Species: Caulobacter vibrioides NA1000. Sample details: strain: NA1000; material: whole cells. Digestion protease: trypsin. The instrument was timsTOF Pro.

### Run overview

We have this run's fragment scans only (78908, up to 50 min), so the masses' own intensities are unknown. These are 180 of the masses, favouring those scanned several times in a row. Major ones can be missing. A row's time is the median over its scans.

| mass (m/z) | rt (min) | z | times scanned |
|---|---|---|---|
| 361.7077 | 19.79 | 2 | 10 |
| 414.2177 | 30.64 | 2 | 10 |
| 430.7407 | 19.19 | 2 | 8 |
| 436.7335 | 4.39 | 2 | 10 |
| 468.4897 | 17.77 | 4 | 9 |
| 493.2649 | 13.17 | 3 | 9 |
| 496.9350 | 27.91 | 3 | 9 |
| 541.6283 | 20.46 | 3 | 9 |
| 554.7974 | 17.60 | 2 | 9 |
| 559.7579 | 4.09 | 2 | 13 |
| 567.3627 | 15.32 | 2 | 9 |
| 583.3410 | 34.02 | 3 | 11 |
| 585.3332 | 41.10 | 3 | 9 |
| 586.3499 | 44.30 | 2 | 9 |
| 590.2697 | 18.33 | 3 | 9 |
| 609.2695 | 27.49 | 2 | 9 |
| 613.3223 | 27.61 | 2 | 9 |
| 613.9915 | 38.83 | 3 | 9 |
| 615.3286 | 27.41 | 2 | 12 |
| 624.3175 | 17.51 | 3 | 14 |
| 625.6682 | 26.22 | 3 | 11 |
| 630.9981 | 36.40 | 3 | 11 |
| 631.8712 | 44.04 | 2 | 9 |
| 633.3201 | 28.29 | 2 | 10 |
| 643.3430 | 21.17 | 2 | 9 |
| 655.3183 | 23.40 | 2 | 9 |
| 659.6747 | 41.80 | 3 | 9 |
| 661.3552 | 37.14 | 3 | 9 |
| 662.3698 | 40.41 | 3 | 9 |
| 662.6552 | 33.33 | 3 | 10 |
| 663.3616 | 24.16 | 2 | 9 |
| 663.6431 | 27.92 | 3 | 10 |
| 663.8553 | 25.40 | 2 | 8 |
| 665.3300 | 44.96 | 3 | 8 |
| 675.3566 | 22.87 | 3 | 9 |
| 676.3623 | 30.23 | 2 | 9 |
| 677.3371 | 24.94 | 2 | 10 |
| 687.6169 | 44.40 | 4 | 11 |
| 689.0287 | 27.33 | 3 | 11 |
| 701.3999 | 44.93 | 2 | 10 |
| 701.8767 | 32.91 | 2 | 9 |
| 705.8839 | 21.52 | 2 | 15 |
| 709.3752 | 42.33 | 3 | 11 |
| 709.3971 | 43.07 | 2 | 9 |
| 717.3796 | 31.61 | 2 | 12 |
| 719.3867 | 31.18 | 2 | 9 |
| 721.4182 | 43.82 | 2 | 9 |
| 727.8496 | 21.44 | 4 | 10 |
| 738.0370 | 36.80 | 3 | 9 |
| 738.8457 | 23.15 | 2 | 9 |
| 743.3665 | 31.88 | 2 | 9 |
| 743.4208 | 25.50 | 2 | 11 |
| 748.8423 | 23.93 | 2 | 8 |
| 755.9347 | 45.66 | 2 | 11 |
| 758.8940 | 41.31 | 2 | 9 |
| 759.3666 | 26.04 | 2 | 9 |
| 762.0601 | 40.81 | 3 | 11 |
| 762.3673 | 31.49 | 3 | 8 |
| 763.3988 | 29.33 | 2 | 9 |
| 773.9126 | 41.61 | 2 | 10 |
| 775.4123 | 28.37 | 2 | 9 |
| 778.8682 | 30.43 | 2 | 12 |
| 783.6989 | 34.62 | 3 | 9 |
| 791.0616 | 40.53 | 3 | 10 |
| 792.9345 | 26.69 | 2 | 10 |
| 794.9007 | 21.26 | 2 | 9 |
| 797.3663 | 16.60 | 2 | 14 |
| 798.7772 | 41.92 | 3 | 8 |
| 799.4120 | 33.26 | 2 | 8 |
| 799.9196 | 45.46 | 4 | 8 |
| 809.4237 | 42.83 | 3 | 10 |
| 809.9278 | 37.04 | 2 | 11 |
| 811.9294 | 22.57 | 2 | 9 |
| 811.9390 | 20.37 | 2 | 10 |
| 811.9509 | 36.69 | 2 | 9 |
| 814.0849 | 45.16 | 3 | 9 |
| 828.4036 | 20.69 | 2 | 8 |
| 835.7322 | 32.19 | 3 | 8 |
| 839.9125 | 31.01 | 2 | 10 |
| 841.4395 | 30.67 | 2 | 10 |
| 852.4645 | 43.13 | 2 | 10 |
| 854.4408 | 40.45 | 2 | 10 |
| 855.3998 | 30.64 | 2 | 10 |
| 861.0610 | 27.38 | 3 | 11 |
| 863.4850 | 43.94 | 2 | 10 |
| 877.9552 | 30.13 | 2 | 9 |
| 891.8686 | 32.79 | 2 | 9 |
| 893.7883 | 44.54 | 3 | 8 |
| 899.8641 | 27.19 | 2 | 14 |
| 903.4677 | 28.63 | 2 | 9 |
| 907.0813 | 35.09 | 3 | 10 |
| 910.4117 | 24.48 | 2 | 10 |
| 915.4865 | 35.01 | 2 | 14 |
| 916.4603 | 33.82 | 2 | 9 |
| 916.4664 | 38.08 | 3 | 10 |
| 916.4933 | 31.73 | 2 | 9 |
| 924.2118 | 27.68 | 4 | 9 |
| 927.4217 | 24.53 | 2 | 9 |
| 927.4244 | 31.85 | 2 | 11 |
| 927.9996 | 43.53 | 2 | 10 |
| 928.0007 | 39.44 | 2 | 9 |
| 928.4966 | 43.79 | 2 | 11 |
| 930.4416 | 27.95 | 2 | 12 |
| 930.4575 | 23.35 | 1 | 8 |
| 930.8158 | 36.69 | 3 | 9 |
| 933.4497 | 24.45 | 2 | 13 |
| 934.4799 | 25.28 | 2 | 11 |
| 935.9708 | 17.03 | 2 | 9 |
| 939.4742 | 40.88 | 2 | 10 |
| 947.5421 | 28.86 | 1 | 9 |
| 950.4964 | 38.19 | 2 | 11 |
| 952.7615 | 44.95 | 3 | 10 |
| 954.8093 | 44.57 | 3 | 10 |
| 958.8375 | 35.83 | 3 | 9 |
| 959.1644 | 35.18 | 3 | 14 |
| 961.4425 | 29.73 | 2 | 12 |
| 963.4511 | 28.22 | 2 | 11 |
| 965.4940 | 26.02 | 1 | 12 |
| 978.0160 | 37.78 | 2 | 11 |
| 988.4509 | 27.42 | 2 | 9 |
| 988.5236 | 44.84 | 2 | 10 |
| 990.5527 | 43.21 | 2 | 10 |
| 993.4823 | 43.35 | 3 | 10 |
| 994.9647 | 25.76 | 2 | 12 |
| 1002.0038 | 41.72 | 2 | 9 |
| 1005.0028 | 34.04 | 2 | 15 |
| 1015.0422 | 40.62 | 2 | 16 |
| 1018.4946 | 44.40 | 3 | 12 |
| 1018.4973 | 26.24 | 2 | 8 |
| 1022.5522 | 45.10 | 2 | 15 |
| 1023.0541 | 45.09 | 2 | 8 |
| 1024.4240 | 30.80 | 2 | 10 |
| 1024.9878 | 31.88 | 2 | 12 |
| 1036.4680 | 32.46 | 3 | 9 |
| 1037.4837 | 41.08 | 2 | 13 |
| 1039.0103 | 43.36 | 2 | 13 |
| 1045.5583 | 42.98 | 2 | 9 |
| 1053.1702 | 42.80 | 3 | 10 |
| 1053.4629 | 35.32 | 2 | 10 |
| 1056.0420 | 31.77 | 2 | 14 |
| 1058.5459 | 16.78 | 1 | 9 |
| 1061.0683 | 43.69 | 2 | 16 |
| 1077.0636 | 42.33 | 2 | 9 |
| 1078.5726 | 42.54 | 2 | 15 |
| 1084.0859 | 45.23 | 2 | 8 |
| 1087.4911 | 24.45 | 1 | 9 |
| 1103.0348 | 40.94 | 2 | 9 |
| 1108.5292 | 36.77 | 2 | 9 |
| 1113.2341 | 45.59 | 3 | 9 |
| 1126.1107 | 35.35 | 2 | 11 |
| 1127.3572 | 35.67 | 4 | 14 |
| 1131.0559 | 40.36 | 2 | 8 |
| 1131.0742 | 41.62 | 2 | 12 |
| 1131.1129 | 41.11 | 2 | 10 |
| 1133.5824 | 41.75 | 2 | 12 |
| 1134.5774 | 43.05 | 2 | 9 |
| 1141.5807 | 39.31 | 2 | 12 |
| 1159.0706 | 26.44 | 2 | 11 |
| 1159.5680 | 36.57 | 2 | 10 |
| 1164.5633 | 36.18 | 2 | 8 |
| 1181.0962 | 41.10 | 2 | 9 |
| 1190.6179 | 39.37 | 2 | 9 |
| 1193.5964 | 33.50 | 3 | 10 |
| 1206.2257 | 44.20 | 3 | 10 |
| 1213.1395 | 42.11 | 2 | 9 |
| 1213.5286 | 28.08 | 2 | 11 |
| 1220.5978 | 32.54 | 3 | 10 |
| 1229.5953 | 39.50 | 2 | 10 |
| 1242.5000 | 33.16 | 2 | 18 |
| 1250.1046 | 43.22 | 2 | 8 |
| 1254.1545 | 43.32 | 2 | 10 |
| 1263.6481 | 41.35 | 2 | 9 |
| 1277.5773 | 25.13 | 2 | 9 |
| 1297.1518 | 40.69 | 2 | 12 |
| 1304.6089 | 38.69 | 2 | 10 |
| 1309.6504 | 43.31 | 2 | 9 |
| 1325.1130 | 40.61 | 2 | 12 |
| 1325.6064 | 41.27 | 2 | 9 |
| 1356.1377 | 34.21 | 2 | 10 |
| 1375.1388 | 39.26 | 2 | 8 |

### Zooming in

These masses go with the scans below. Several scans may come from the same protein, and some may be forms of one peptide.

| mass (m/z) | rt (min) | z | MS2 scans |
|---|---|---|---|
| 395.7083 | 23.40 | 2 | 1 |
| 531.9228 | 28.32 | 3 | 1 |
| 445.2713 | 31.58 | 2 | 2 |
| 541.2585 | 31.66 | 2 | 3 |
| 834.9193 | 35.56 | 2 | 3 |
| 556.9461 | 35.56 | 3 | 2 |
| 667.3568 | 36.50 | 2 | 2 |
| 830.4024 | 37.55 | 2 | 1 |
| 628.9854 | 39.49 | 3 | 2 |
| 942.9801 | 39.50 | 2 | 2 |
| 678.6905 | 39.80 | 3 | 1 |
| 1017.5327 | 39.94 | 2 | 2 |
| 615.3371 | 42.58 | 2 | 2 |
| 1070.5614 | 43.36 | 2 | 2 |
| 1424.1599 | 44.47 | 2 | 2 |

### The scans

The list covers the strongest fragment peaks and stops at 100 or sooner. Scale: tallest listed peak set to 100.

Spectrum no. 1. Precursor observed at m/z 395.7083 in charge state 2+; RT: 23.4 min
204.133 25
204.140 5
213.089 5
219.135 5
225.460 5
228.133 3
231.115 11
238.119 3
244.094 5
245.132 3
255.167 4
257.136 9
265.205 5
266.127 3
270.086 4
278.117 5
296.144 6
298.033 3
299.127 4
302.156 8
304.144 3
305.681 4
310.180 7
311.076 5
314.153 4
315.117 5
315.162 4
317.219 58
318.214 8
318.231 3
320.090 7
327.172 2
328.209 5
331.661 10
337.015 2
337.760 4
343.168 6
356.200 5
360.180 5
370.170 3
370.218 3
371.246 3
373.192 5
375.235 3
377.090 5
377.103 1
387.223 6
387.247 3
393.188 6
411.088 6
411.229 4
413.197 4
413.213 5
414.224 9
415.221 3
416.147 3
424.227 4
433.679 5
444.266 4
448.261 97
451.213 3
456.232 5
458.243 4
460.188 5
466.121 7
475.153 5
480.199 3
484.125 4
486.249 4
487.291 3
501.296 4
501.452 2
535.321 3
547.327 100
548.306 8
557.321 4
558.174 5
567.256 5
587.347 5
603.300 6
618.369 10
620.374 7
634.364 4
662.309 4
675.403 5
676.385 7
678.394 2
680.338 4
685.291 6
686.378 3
Best hit: DGAVMLGK (99%)
From: Glutamyl-tRNA(Gln) amidotransferase subunit A (gatA, B8GZJ5)
Explained peaks:
204.133	y2
228.133	internal-GAV
231.115	internal-VM
244.094	b3
245.132	internal-ML
302.156	internal-AVM
317.219	y3
448.261	y4
547.327	y5
618.369	y6

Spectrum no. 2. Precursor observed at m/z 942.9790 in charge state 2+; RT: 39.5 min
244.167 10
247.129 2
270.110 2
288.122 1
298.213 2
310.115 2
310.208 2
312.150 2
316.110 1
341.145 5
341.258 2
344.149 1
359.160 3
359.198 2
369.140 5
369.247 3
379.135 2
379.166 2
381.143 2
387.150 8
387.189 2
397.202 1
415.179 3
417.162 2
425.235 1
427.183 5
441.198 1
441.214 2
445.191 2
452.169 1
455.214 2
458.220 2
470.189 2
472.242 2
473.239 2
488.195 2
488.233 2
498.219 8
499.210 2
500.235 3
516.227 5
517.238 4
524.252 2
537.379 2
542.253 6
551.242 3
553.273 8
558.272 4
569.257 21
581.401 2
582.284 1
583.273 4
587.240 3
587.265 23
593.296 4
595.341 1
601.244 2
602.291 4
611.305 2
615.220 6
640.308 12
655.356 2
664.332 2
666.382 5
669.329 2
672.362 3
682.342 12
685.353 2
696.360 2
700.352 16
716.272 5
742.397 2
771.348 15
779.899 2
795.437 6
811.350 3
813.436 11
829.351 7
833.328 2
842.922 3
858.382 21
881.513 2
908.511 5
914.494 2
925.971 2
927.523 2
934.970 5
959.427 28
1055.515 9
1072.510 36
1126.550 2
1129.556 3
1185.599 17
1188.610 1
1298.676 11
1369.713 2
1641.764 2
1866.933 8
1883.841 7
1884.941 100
Best hit: TVEDAALLLTSMSGHDPK (99%)
From: Glutamyl-tRNA(Gln) amidotransferase subunit A (gatA, B8GZJ5)
Explained peaks:
244.167	y2
298.213	internal-ALL
310.115	internal-GHD
312.150	b3-H2O
359.198	y3
369.247	internal-AALL
387.150	internal-EDAA
427.183	b4-H2O
445.191	b4
488.233	a5
498.219	b5-H2O
516.227	b5
553.273	y5
569.257	b6-H2O
587.265	b6
593.296	y11^2+
640.308	y6
672.362	a7
682.342	b7-H2O
685.353	y13^2+
700.352	b7
771.348	y7
795.437	b8-H2O
813.436	b8
842.922	y16^2+
858.382	y8
908.511	b9-H2O
959.427	y9
1072.510	y10
1185.599	y11
1298.676	y12
1369.713	y13
1641.764	b16
1884.941	precursor

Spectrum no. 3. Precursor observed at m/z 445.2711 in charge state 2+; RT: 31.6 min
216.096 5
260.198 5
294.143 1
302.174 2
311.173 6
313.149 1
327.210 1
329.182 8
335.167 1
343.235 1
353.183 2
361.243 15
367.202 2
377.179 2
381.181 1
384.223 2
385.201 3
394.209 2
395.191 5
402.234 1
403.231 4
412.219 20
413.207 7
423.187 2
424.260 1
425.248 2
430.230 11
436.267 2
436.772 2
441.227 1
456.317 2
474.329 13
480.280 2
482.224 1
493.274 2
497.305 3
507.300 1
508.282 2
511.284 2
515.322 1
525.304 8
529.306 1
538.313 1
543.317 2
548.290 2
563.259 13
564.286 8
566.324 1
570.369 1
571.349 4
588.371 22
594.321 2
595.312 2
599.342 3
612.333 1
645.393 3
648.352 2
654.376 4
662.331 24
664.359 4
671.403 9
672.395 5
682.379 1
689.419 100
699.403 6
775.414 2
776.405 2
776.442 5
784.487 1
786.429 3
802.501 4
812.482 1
Best hit: SLTNLTLK (99%)
From: Glutamyl-tRNA(Gln) amidotransferase subunit A (gatA, B8GZJ5)
Explained peaks:
216.096	internal-TN
260.198	y2
302.174	b3
311.173	internal-LTN-H2O
329.182	internal-LTN
343.235	y3-H2O
361.243	y3
430.230	internal-TNLT
436.267	precursor-H2O^2+
456.317	y4-H2O
474.329	y4
511.284	b5-H2O
529.306	b5
570.369	y5-H2O
571.349	y5-NH3
588.371	y5
612.333	b6-H2O
671.403	y6-H2O
672.395	y6-NH3
689.419	y6
784.487	y7-H2O
802.501	y7
Probably co-isolated: LIVC(cam)IDR (2+), giving y3 403.231, y4 563.259, y5 662.331, y6 775.414

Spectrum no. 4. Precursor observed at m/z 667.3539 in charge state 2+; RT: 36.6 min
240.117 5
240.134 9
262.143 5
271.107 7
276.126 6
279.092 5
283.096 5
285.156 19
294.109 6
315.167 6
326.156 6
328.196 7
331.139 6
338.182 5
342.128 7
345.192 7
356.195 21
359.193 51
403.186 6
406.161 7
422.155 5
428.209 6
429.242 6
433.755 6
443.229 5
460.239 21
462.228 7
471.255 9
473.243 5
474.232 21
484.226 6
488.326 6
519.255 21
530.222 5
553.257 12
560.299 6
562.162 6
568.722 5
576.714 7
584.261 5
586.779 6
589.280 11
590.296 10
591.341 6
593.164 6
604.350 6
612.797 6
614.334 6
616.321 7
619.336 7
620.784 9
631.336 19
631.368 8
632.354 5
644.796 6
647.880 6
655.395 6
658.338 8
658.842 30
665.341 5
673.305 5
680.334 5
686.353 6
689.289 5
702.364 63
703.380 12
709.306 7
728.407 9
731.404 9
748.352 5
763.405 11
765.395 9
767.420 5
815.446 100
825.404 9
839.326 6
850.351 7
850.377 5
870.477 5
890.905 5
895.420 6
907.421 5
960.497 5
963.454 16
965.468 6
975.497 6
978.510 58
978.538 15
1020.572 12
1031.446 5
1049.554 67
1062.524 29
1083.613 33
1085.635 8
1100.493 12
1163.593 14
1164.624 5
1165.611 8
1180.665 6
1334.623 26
Best hit: GLNAYILETPDK (99%)
From: Glutamyl-tRNA(Gln) amidotransferase subunit A (gatA, B8GZJ5)
Explained peaks:
262.143	y2
285.156	b3
328.196	a4
338.182	b4-H2O
356.195	b4
359.193	y3
460.239	y4
519.255	b5
589.280	y5
614.334	b6-H2O
658.338	precursor-H2O^2+
658.842	precursor-NH3^2+
702.364	y6
728.407	b7-NH3
815.446	y7
960.497	y8-H2O
975.497	b9
978.510	y8
1049.554	y9
1163.593	y10

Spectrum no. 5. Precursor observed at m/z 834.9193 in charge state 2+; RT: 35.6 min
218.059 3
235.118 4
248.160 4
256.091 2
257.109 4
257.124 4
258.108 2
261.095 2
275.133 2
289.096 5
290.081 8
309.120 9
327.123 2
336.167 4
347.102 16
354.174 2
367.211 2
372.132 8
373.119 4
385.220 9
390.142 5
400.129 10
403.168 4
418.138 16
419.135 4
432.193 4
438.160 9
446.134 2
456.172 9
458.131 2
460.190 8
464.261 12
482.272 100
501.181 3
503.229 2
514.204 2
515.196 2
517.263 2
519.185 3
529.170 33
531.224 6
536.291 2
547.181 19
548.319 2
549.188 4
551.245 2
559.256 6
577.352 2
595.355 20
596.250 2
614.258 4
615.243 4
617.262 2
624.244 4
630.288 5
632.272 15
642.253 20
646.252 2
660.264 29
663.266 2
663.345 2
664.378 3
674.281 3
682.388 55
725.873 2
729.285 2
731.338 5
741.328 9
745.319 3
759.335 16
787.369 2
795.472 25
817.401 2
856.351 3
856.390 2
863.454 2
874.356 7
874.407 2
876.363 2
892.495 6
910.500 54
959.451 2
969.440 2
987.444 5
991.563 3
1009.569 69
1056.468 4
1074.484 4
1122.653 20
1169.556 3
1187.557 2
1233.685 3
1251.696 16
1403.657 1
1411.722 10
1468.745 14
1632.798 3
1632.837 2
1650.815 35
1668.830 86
Best hit: EAGC(cam)EIVDISLPHTK (99%)
From: Glutamyl-tRNA(Gln) amidotransferase subunit A (gatA, B8GZJ5)
Explained peaks:
218.059	internal-GC(cam)
235.118	internal-PH
248.160	y2
258.108	b3
289.096	internal-AGC(cam)
290.081	internal-C(cam)E
336.167	internal-PHT
347.102	internal-GC(cam)E
367.211	y3-H2O
385.220	y3
390.142	a4
400.129	b4-H2O
418.138	b4
464.261	y4-H2O
482.272	y4
519.185	a5
529.170	b5-H2O
547.181	b5
595.355	y5
632.272	a6
642.253	b6-H2O
660.264	b6
664.378	y6-H2O
682.388	y6
725.873	y13-H2O^2+
731.338	a7
741.328	b7-H2O
759.335	b7
795.472	y7
856.351	b8-H2O
874.356	b8
892.495	y8-H2O
910.500	y8
959.451	a9
969.440	b9-H2O
987.444	b9
991.563	y9-H2O
1009.569	y9
1056.468	b10-H2O
1074.484	b10
1122.653	y10
1169.556	b11-H2O
1187.557	b11
1233.685	y11-H2O
1251.696	y11
1403.657	b13-H2O
1411.722	y12
1468.745	y13
1668.830	precursor

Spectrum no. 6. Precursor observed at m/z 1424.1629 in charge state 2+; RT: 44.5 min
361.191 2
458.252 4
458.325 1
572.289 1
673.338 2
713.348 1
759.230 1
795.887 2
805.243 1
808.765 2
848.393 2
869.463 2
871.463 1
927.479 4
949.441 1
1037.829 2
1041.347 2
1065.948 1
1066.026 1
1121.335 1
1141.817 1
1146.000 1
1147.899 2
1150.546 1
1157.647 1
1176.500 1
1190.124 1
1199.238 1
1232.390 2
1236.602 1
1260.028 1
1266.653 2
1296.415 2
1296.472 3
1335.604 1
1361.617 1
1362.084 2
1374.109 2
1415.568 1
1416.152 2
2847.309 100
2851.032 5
Best hit: LNLDQFAM(ox)GSSNETSYFGPVTNPWR (90%)
From: Glutamyl-tRNA(Gln) amidotransferase subunit A (gatA, B8GZJ5)
Explained peaks:
458.252	y3
572.289	y4
673.338	y5
713.348	b6-H2O
869.463	y7
949.441	b8
1236.602	y10
2847.309	precursor

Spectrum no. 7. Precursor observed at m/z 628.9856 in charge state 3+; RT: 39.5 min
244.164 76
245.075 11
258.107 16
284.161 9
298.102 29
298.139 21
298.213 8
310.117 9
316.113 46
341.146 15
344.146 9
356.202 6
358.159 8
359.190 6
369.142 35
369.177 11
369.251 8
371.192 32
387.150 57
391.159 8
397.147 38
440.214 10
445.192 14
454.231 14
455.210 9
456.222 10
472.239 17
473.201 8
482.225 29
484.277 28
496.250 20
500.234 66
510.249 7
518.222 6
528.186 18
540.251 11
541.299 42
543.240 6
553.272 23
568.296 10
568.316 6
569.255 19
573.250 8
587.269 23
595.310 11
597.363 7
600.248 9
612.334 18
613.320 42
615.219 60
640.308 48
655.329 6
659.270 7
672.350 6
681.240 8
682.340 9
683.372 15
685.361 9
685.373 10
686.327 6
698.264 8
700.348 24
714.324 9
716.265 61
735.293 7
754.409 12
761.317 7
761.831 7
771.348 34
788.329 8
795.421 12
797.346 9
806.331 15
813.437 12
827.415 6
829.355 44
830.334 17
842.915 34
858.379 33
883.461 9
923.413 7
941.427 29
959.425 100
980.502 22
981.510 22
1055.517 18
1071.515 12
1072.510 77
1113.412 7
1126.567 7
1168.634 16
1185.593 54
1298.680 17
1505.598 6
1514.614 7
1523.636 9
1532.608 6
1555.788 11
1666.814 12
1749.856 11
Same neutral mass as scan 2, in a different charge state and at about the same time. Shared peaks include that scan's y7, y8, y9, y10, y11, y12, y13^2+ and y16^2+.
Best hit: TVEDAALLLTSMSGHDPK (99%)
From: Glutamyl-tRNA(Gln) amidotransferase subunit A (gatA, B8GZJ5)
Explained peaks:
244.164	y2
258.107	internal-DAA
298.102	internal-EDA-H2O
298.213	internal-ALL
310.117	internal-GHD
316.113	internal-EDA
344.146	internal-VED
359.190	y3
369.251	internal-AALL
371.192	internal-DAAL
387.150	internal-EDAA
397.147	internal-SGHD
445.192	b4
496.250	y4
553.272	y5
569.255	b6-H2O
587.269	b6
640.308	y6
682.340	b7-H2O
685.361	y13^2+
700.348	b7
771.348	y7
795.421	b8-H2O
813.437	b8
842.915	y16^2+
858.379	y8
941.427	y9-H2O
959.425	y9
1072.510	y10
1185.593	y11
1298.680	y12
1555.788	y15
1666.814	y16-H2O

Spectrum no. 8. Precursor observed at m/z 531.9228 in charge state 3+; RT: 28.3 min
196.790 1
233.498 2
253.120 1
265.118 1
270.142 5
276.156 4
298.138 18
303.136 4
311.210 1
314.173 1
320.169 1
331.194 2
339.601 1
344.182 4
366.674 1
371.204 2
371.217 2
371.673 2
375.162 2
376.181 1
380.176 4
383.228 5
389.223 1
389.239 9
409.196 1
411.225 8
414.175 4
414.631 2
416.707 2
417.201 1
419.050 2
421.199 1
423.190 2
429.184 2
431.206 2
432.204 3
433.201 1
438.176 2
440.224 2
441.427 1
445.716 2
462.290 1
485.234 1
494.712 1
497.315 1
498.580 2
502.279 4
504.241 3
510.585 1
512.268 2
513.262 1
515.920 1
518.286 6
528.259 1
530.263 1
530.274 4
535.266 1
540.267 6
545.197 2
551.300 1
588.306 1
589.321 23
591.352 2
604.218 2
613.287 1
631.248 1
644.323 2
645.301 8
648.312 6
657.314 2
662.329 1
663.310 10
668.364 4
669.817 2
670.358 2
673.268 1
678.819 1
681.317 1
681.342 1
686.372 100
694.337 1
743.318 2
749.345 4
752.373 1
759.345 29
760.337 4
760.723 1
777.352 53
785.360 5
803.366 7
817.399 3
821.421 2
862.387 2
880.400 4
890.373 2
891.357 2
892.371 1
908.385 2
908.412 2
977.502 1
Best hit: EYRVDNMPAEIEK (99%)
From: Glutamyl-tRNA(Gln) amidotransferase subunit A (gatA, B8GZJ5)
Explained peaks:
265.118	a2
276.156	y2
298.138	internal-PAE
314.173	internal-AEI
371.204	internal-RVD
380.176	b6-H2O^2+
389.239	y3
411.225	internal-PAEI
431.206	b3-H2O
494.712	b8-NH3^2+
518.286	y4
530.274	b4-H2O
540.267	internal-PAEIE
589.321	y5
645.301	b5-H2O
663.310	b5
668.364	y6-H2O
686.372	y6
759.345	b6-H2O
777.352	b6
880.400	a7
908.385	b7

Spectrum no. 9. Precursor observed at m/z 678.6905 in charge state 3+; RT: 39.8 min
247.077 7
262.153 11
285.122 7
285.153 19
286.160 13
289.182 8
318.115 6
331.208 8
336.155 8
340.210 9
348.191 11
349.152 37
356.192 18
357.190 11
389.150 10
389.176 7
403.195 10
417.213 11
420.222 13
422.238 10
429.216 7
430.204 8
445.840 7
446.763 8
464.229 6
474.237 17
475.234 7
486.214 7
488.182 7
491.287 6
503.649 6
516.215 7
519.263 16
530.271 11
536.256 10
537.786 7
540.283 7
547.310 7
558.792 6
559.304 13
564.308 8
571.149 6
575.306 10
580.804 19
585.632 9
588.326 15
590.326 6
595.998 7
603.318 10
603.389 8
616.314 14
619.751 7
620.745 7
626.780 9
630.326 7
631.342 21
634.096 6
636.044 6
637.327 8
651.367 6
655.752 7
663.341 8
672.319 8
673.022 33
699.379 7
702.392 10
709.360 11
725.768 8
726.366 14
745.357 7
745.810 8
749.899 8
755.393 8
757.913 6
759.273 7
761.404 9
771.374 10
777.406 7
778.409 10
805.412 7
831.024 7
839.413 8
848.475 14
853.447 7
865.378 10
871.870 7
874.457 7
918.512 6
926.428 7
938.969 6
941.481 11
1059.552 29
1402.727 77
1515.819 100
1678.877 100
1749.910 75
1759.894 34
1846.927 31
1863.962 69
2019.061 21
Against scan 4, the neutral mass is about 700.36 Da heavier. The peaks in common include scan 4's b3, b4 and b5. Moved by the same mass: that scan's y3 to 1059.552 (y10 here), y6 to 1402.727 (y13 here), y7 to 1515.819 (y14 here), y8 to 1678.877 (y15 here), y9 to 1749.910 (y16 here).
Best hit: GLNAYILETPDKAIDMAAK (99%)
From: Glutamyl-tRNA(Gln) amidotransferase subunit A (gatA, B8GZJ5)
Explained peaks:
247.077	internal-DM
285.153	b3
289.182	y3
318.115	internal-DMA
348.191	internal-AYI
349.152	internal-NAY
356.192	b4
389.150	internal-DMAA
403.195	y4-NH3
420.222	y4
519.263	b5
530.271	y10^2+
580.804	y11^2+
630.326	y6-H2O
673.022	precursor-NH3^3+
749.899	y14-NH3^2+
874.457	b8
1059.552	y10
1402.727	y13
1515.819	y14
1678.877	y15
1749.910	y16
1846.927	y17-NH3
1863.962	y17

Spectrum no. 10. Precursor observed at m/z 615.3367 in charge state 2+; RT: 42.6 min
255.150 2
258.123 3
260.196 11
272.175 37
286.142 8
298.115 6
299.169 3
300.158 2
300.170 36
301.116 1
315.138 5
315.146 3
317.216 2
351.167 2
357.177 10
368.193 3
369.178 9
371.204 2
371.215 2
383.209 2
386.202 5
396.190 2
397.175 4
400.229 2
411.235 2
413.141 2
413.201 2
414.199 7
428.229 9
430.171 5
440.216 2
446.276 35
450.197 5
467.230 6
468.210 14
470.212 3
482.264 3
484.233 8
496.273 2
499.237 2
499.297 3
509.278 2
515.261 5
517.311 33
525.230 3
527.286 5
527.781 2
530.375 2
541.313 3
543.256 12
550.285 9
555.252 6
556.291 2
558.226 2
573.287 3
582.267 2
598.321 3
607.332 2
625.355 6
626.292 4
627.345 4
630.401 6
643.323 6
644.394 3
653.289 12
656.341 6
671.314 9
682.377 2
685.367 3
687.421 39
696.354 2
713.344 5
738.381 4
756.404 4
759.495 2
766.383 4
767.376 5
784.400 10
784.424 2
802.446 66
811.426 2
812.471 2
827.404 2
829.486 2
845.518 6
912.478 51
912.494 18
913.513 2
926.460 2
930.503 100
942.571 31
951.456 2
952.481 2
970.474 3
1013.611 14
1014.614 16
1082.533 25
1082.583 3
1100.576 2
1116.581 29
Best hit: LWQDGIAWLK (99%)
From: Glutamyl-tRNA(Gln) amidotransferase subunit A (gatA, B8GZJ5)
Explained peaks:
258.123	internal-AW
260.196	y2
272.175	a2
300.170	b2
301.116	internal-QDG
315.146	internal-WQ
357.177	internal-DGIA
371.204	internal-IAW
414.199	internal-QDGI
428.229	b3
430.171	internal-WQD
446.276	y3
515.261	a4
517.311	y4
543.256	b4
550.285	y9-NH3^2+
582.267	b5-H2O
630.401	y5
687.421	y6
756.404	a7
766.383	b7-H2O
767.376	b7-NH3
784.400	b7
802.446	y7
912.494	y8-H2O
930.503	y8
970.474	b8
1116.581	y9

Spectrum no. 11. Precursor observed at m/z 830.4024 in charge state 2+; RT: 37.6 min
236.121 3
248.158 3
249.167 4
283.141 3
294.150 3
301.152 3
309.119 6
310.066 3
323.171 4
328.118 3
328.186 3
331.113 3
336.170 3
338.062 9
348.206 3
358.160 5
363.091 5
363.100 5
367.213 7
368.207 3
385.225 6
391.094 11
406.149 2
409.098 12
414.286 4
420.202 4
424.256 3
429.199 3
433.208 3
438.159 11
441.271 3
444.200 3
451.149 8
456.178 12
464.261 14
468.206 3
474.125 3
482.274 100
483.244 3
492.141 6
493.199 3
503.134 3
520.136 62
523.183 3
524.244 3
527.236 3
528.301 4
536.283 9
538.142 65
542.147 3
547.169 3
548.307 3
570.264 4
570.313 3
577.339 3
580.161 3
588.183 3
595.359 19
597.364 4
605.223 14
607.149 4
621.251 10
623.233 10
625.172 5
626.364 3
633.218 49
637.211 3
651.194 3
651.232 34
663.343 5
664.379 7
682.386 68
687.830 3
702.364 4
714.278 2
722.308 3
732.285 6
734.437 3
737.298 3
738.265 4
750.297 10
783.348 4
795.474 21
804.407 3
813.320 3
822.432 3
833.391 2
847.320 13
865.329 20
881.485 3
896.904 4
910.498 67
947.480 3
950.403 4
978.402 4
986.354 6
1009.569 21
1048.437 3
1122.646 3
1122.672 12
Compared with scan 5, the neutral mass is about 9.03 Da lighter. Recurring here: scan 5's y3, y4, y5, y6, y7, y8, y9 and y10. Moved by the same mass: that scan's b4 to 409.098, b5 to 538.142, b6 to 651.232, b7 to 750.297, b8 to 865.329.
Best hit: EAGC(triox)EIVDISLPHTK (85%)
From: Glutamyl-tRNA(Gln) amidotransferase subunit A (gatA, B8GZJ5)
Explained peaks:
248.158	y2
328.186	internal-IVD
336.170	internal-PHT
338.062	internal-GC(triox)E
348.206	internal-LPH
367.213	y3-H2O
385.225	y3
391.094	b4-H2O
409.098	b4
441.271	internal-IVDI
451.149	internal-GC(triox)EI
464.261	y4-H2O
482.274	y4
493.199	internal-C(triox)EIV
520.136	b5-H2O
538.142	b5
577.339	y5-H2O
595.359	y5
623.233	a6
633.218	b6-H2O
651.232	b6
664.379	y6-H2O
682.386	y6
732.285	b7-H2O
750.297	b7
795.474	y7
847.320	b8-H2O
865.329	b8
910.498	y8
978.402	b9
1009.569	y9
1122.646	y10

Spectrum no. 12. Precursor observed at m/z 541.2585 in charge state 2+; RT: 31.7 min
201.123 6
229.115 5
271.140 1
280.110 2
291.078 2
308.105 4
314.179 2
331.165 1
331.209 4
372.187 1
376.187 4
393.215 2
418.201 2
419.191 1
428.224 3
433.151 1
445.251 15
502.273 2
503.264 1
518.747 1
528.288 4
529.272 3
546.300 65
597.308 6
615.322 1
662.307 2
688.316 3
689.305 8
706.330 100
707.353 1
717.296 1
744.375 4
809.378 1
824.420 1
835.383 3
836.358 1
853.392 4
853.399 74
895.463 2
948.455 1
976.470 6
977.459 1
Best hit: DLFC(cam)TNGVR (99%)
From: Glutamyl-tRNA(Gln) amidotransferase subunit A (gatA, B8GZJ5)
Explained peaks:
201.123	a2
229.115	b2
271.140	internal-NGV
280.110	internal-FC(cam)-CO
308.105	internal-FC(cam)
314.179	y3-NH3
331.209	y3
372.187	internal-TNGV
376.187	b3
418.201	y7-H2O^2+
428.224	y4-NH3
433.151	internal-C(cam)TNG
445.251	y4
528.288	y5-H2O
529.272	y5-NH3
546.300	y5
688.316	y6-H2O
689.305	y6-NH3
706.330	y6
835.383	y7-H2O
853.399	y7

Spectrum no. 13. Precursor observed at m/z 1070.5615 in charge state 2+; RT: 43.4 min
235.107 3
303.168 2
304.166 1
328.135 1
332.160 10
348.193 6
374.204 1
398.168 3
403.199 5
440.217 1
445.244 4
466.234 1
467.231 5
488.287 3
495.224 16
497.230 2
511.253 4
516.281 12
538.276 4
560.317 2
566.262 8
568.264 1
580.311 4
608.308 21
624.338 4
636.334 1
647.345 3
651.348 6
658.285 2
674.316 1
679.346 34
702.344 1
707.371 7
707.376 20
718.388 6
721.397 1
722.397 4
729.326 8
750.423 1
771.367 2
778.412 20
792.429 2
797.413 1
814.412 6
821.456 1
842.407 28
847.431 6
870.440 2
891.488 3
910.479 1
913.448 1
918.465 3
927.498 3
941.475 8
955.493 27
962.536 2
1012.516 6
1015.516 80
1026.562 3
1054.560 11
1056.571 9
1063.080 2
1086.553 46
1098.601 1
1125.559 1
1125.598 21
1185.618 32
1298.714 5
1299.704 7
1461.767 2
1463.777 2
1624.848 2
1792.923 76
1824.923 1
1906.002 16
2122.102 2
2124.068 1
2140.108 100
Best hit: YALPAYYIVAPAEASSNLAR (99%)
From: Glutamyl-tRNA(Gln) amidotransferase subunit A (gatA, B8GZJ5)
Explained peaks:
235.107	b2
332.160	internal-PAY
348.193	b3
398.168	internal-AYY
440.217	internal-YYI
445.244	b4
488.287	a5
495.224	internal-PAYY
511.253	internal-AYYI
516.281	b5
560.317	y5
608.308	internal-PAYYI
647.345	y6
651.348	a6
679.346	b6
707.376	internal-PAYYIV
718.388	y7
814.412	a7
842.407	b7
847.431	y8
918.465	y9
927.498	a8
955.493	b8
1015.516	y10
1026.562	a9
1054.560	b9
1086.553	y11
1125.598	b10
1185.618	y12
1298.714	y13
1461.767	y14
1624.848	y15
1792.923	y17
1906.002	y18
2140.108	precursor

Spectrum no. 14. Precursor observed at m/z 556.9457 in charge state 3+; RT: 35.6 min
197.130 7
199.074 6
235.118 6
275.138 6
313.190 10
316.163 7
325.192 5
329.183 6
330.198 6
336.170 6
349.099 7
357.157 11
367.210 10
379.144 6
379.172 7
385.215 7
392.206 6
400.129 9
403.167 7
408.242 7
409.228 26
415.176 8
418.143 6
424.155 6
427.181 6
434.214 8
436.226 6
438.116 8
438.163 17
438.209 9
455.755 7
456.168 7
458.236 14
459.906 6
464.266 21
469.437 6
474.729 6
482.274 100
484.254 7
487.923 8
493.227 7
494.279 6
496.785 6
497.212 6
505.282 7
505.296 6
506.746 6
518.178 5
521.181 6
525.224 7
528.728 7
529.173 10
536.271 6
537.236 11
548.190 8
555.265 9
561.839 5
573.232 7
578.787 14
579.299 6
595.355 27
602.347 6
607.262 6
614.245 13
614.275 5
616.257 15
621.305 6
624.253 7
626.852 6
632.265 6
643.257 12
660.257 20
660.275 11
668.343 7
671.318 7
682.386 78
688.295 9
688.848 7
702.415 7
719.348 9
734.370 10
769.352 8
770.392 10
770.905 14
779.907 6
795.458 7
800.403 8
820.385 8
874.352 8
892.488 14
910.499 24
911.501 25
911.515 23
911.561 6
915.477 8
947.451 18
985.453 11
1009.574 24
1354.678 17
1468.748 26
Same neutral mass as scan 5, in a different charge state and at about the same time. Shared peaks include scan 5's y3, y4, y5, y6, y7, y8, y9 and y13.
Best hit: EAGC(cam)EIVDISLPHTK (99%)
From: Glutamyl-tRNA(Gln) amidotransferase subunit A (gatA, B8GZJ5)
Explained peaks:
367.210	y3-H2O
385.215	y3
400.129	b4-H2O
403.167	internal-C(cam)EI
418.143	b4
455.755	y8^2+
464.266	y4-H2O
482.274	y4
505.282	y9^2+
529.173	b5-H2O
561.839	y10^2+
595.355	y5
632.265	a6
660.257	b6
682.386	y6
770.392	y14^2+
795.458	y7
874.352	b8
892.488	y8-H2O
910.499	y8
911.501	y8 isotope
1009.574	y9
1468.748	y13

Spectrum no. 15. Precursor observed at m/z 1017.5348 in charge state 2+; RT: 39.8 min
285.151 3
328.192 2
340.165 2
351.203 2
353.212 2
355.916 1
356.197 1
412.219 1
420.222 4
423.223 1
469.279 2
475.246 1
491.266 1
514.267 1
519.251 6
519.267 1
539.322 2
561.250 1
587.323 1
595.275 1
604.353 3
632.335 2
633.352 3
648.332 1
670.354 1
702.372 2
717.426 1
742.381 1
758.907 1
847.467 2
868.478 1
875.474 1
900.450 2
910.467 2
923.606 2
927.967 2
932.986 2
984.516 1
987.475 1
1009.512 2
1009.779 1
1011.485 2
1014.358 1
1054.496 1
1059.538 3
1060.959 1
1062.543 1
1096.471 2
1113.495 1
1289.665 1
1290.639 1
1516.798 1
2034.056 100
The same neutral mass as scan 9, in a different charge state and at about the same time. Shared peaks include that scan's b3, b4, b5, y4 and y10.
Best hit: GLNAYILETPDKAIDMAAK (90%)
From: Glutamyl-tRNA(Gln) amidotransferase subunit A (gatA, B8GZJ5)
Explained peaks:
285.151	b3
328.192	a4
356.197	b4
420.222	y4
519.251	b5
632.335	b6
648.332	y6
847.467	y8
900.450	b17-NH3^2+
1059.538	y10

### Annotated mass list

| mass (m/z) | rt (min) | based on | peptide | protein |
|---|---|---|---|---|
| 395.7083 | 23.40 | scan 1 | DGAVMLGK | gatA |
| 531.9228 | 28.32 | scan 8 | EYRVDNMPAEIEK | gatA |
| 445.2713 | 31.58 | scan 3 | SLTNLTLK | gatA |
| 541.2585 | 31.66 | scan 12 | DLFC(cam)TNGVR | gatA |
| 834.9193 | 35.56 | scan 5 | EAGC(cam)EIVDISLPHTK | gatA |
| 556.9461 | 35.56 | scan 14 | EAGC(cam)EIVDISLPHTK | gatA |
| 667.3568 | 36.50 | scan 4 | GLNAYILETPDK | gatA |
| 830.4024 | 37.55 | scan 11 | EAGC(triox)EIVDISLPHTK | gatA |
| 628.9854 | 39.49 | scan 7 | TVEDAALLLTSMSGHDPK | gatA |
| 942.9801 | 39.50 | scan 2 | TVEDAALLLTSMSGHDPK | gatA |
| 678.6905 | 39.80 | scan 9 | GLNAYILETPDKAIDMAAK | gatA |
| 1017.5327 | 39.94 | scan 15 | GLNAYILETPDKAIDMAAK | gatA |
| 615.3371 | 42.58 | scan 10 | LWQDGIAWLK | gatA |
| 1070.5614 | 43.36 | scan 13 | YALPAYYIVAPAEASSNLAR | gatA |
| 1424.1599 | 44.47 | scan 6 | LNLDQFAM(ox)GSSNETSYFGPVTNPWR | gatA |

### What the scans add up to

- Scans 1, 2, 3, 4, 5, 6, 7, 8, 9, 10, 11, 12, 13, 14 and 15: 11 peptides of Glutamyl-tRNA(Gln) amidotransferase subunit A (gatA, B8GZJ5). These scans cover residues 2-9, 38-56, 78-86, 112-144, 222-239 and 269-326 of its 489 residues.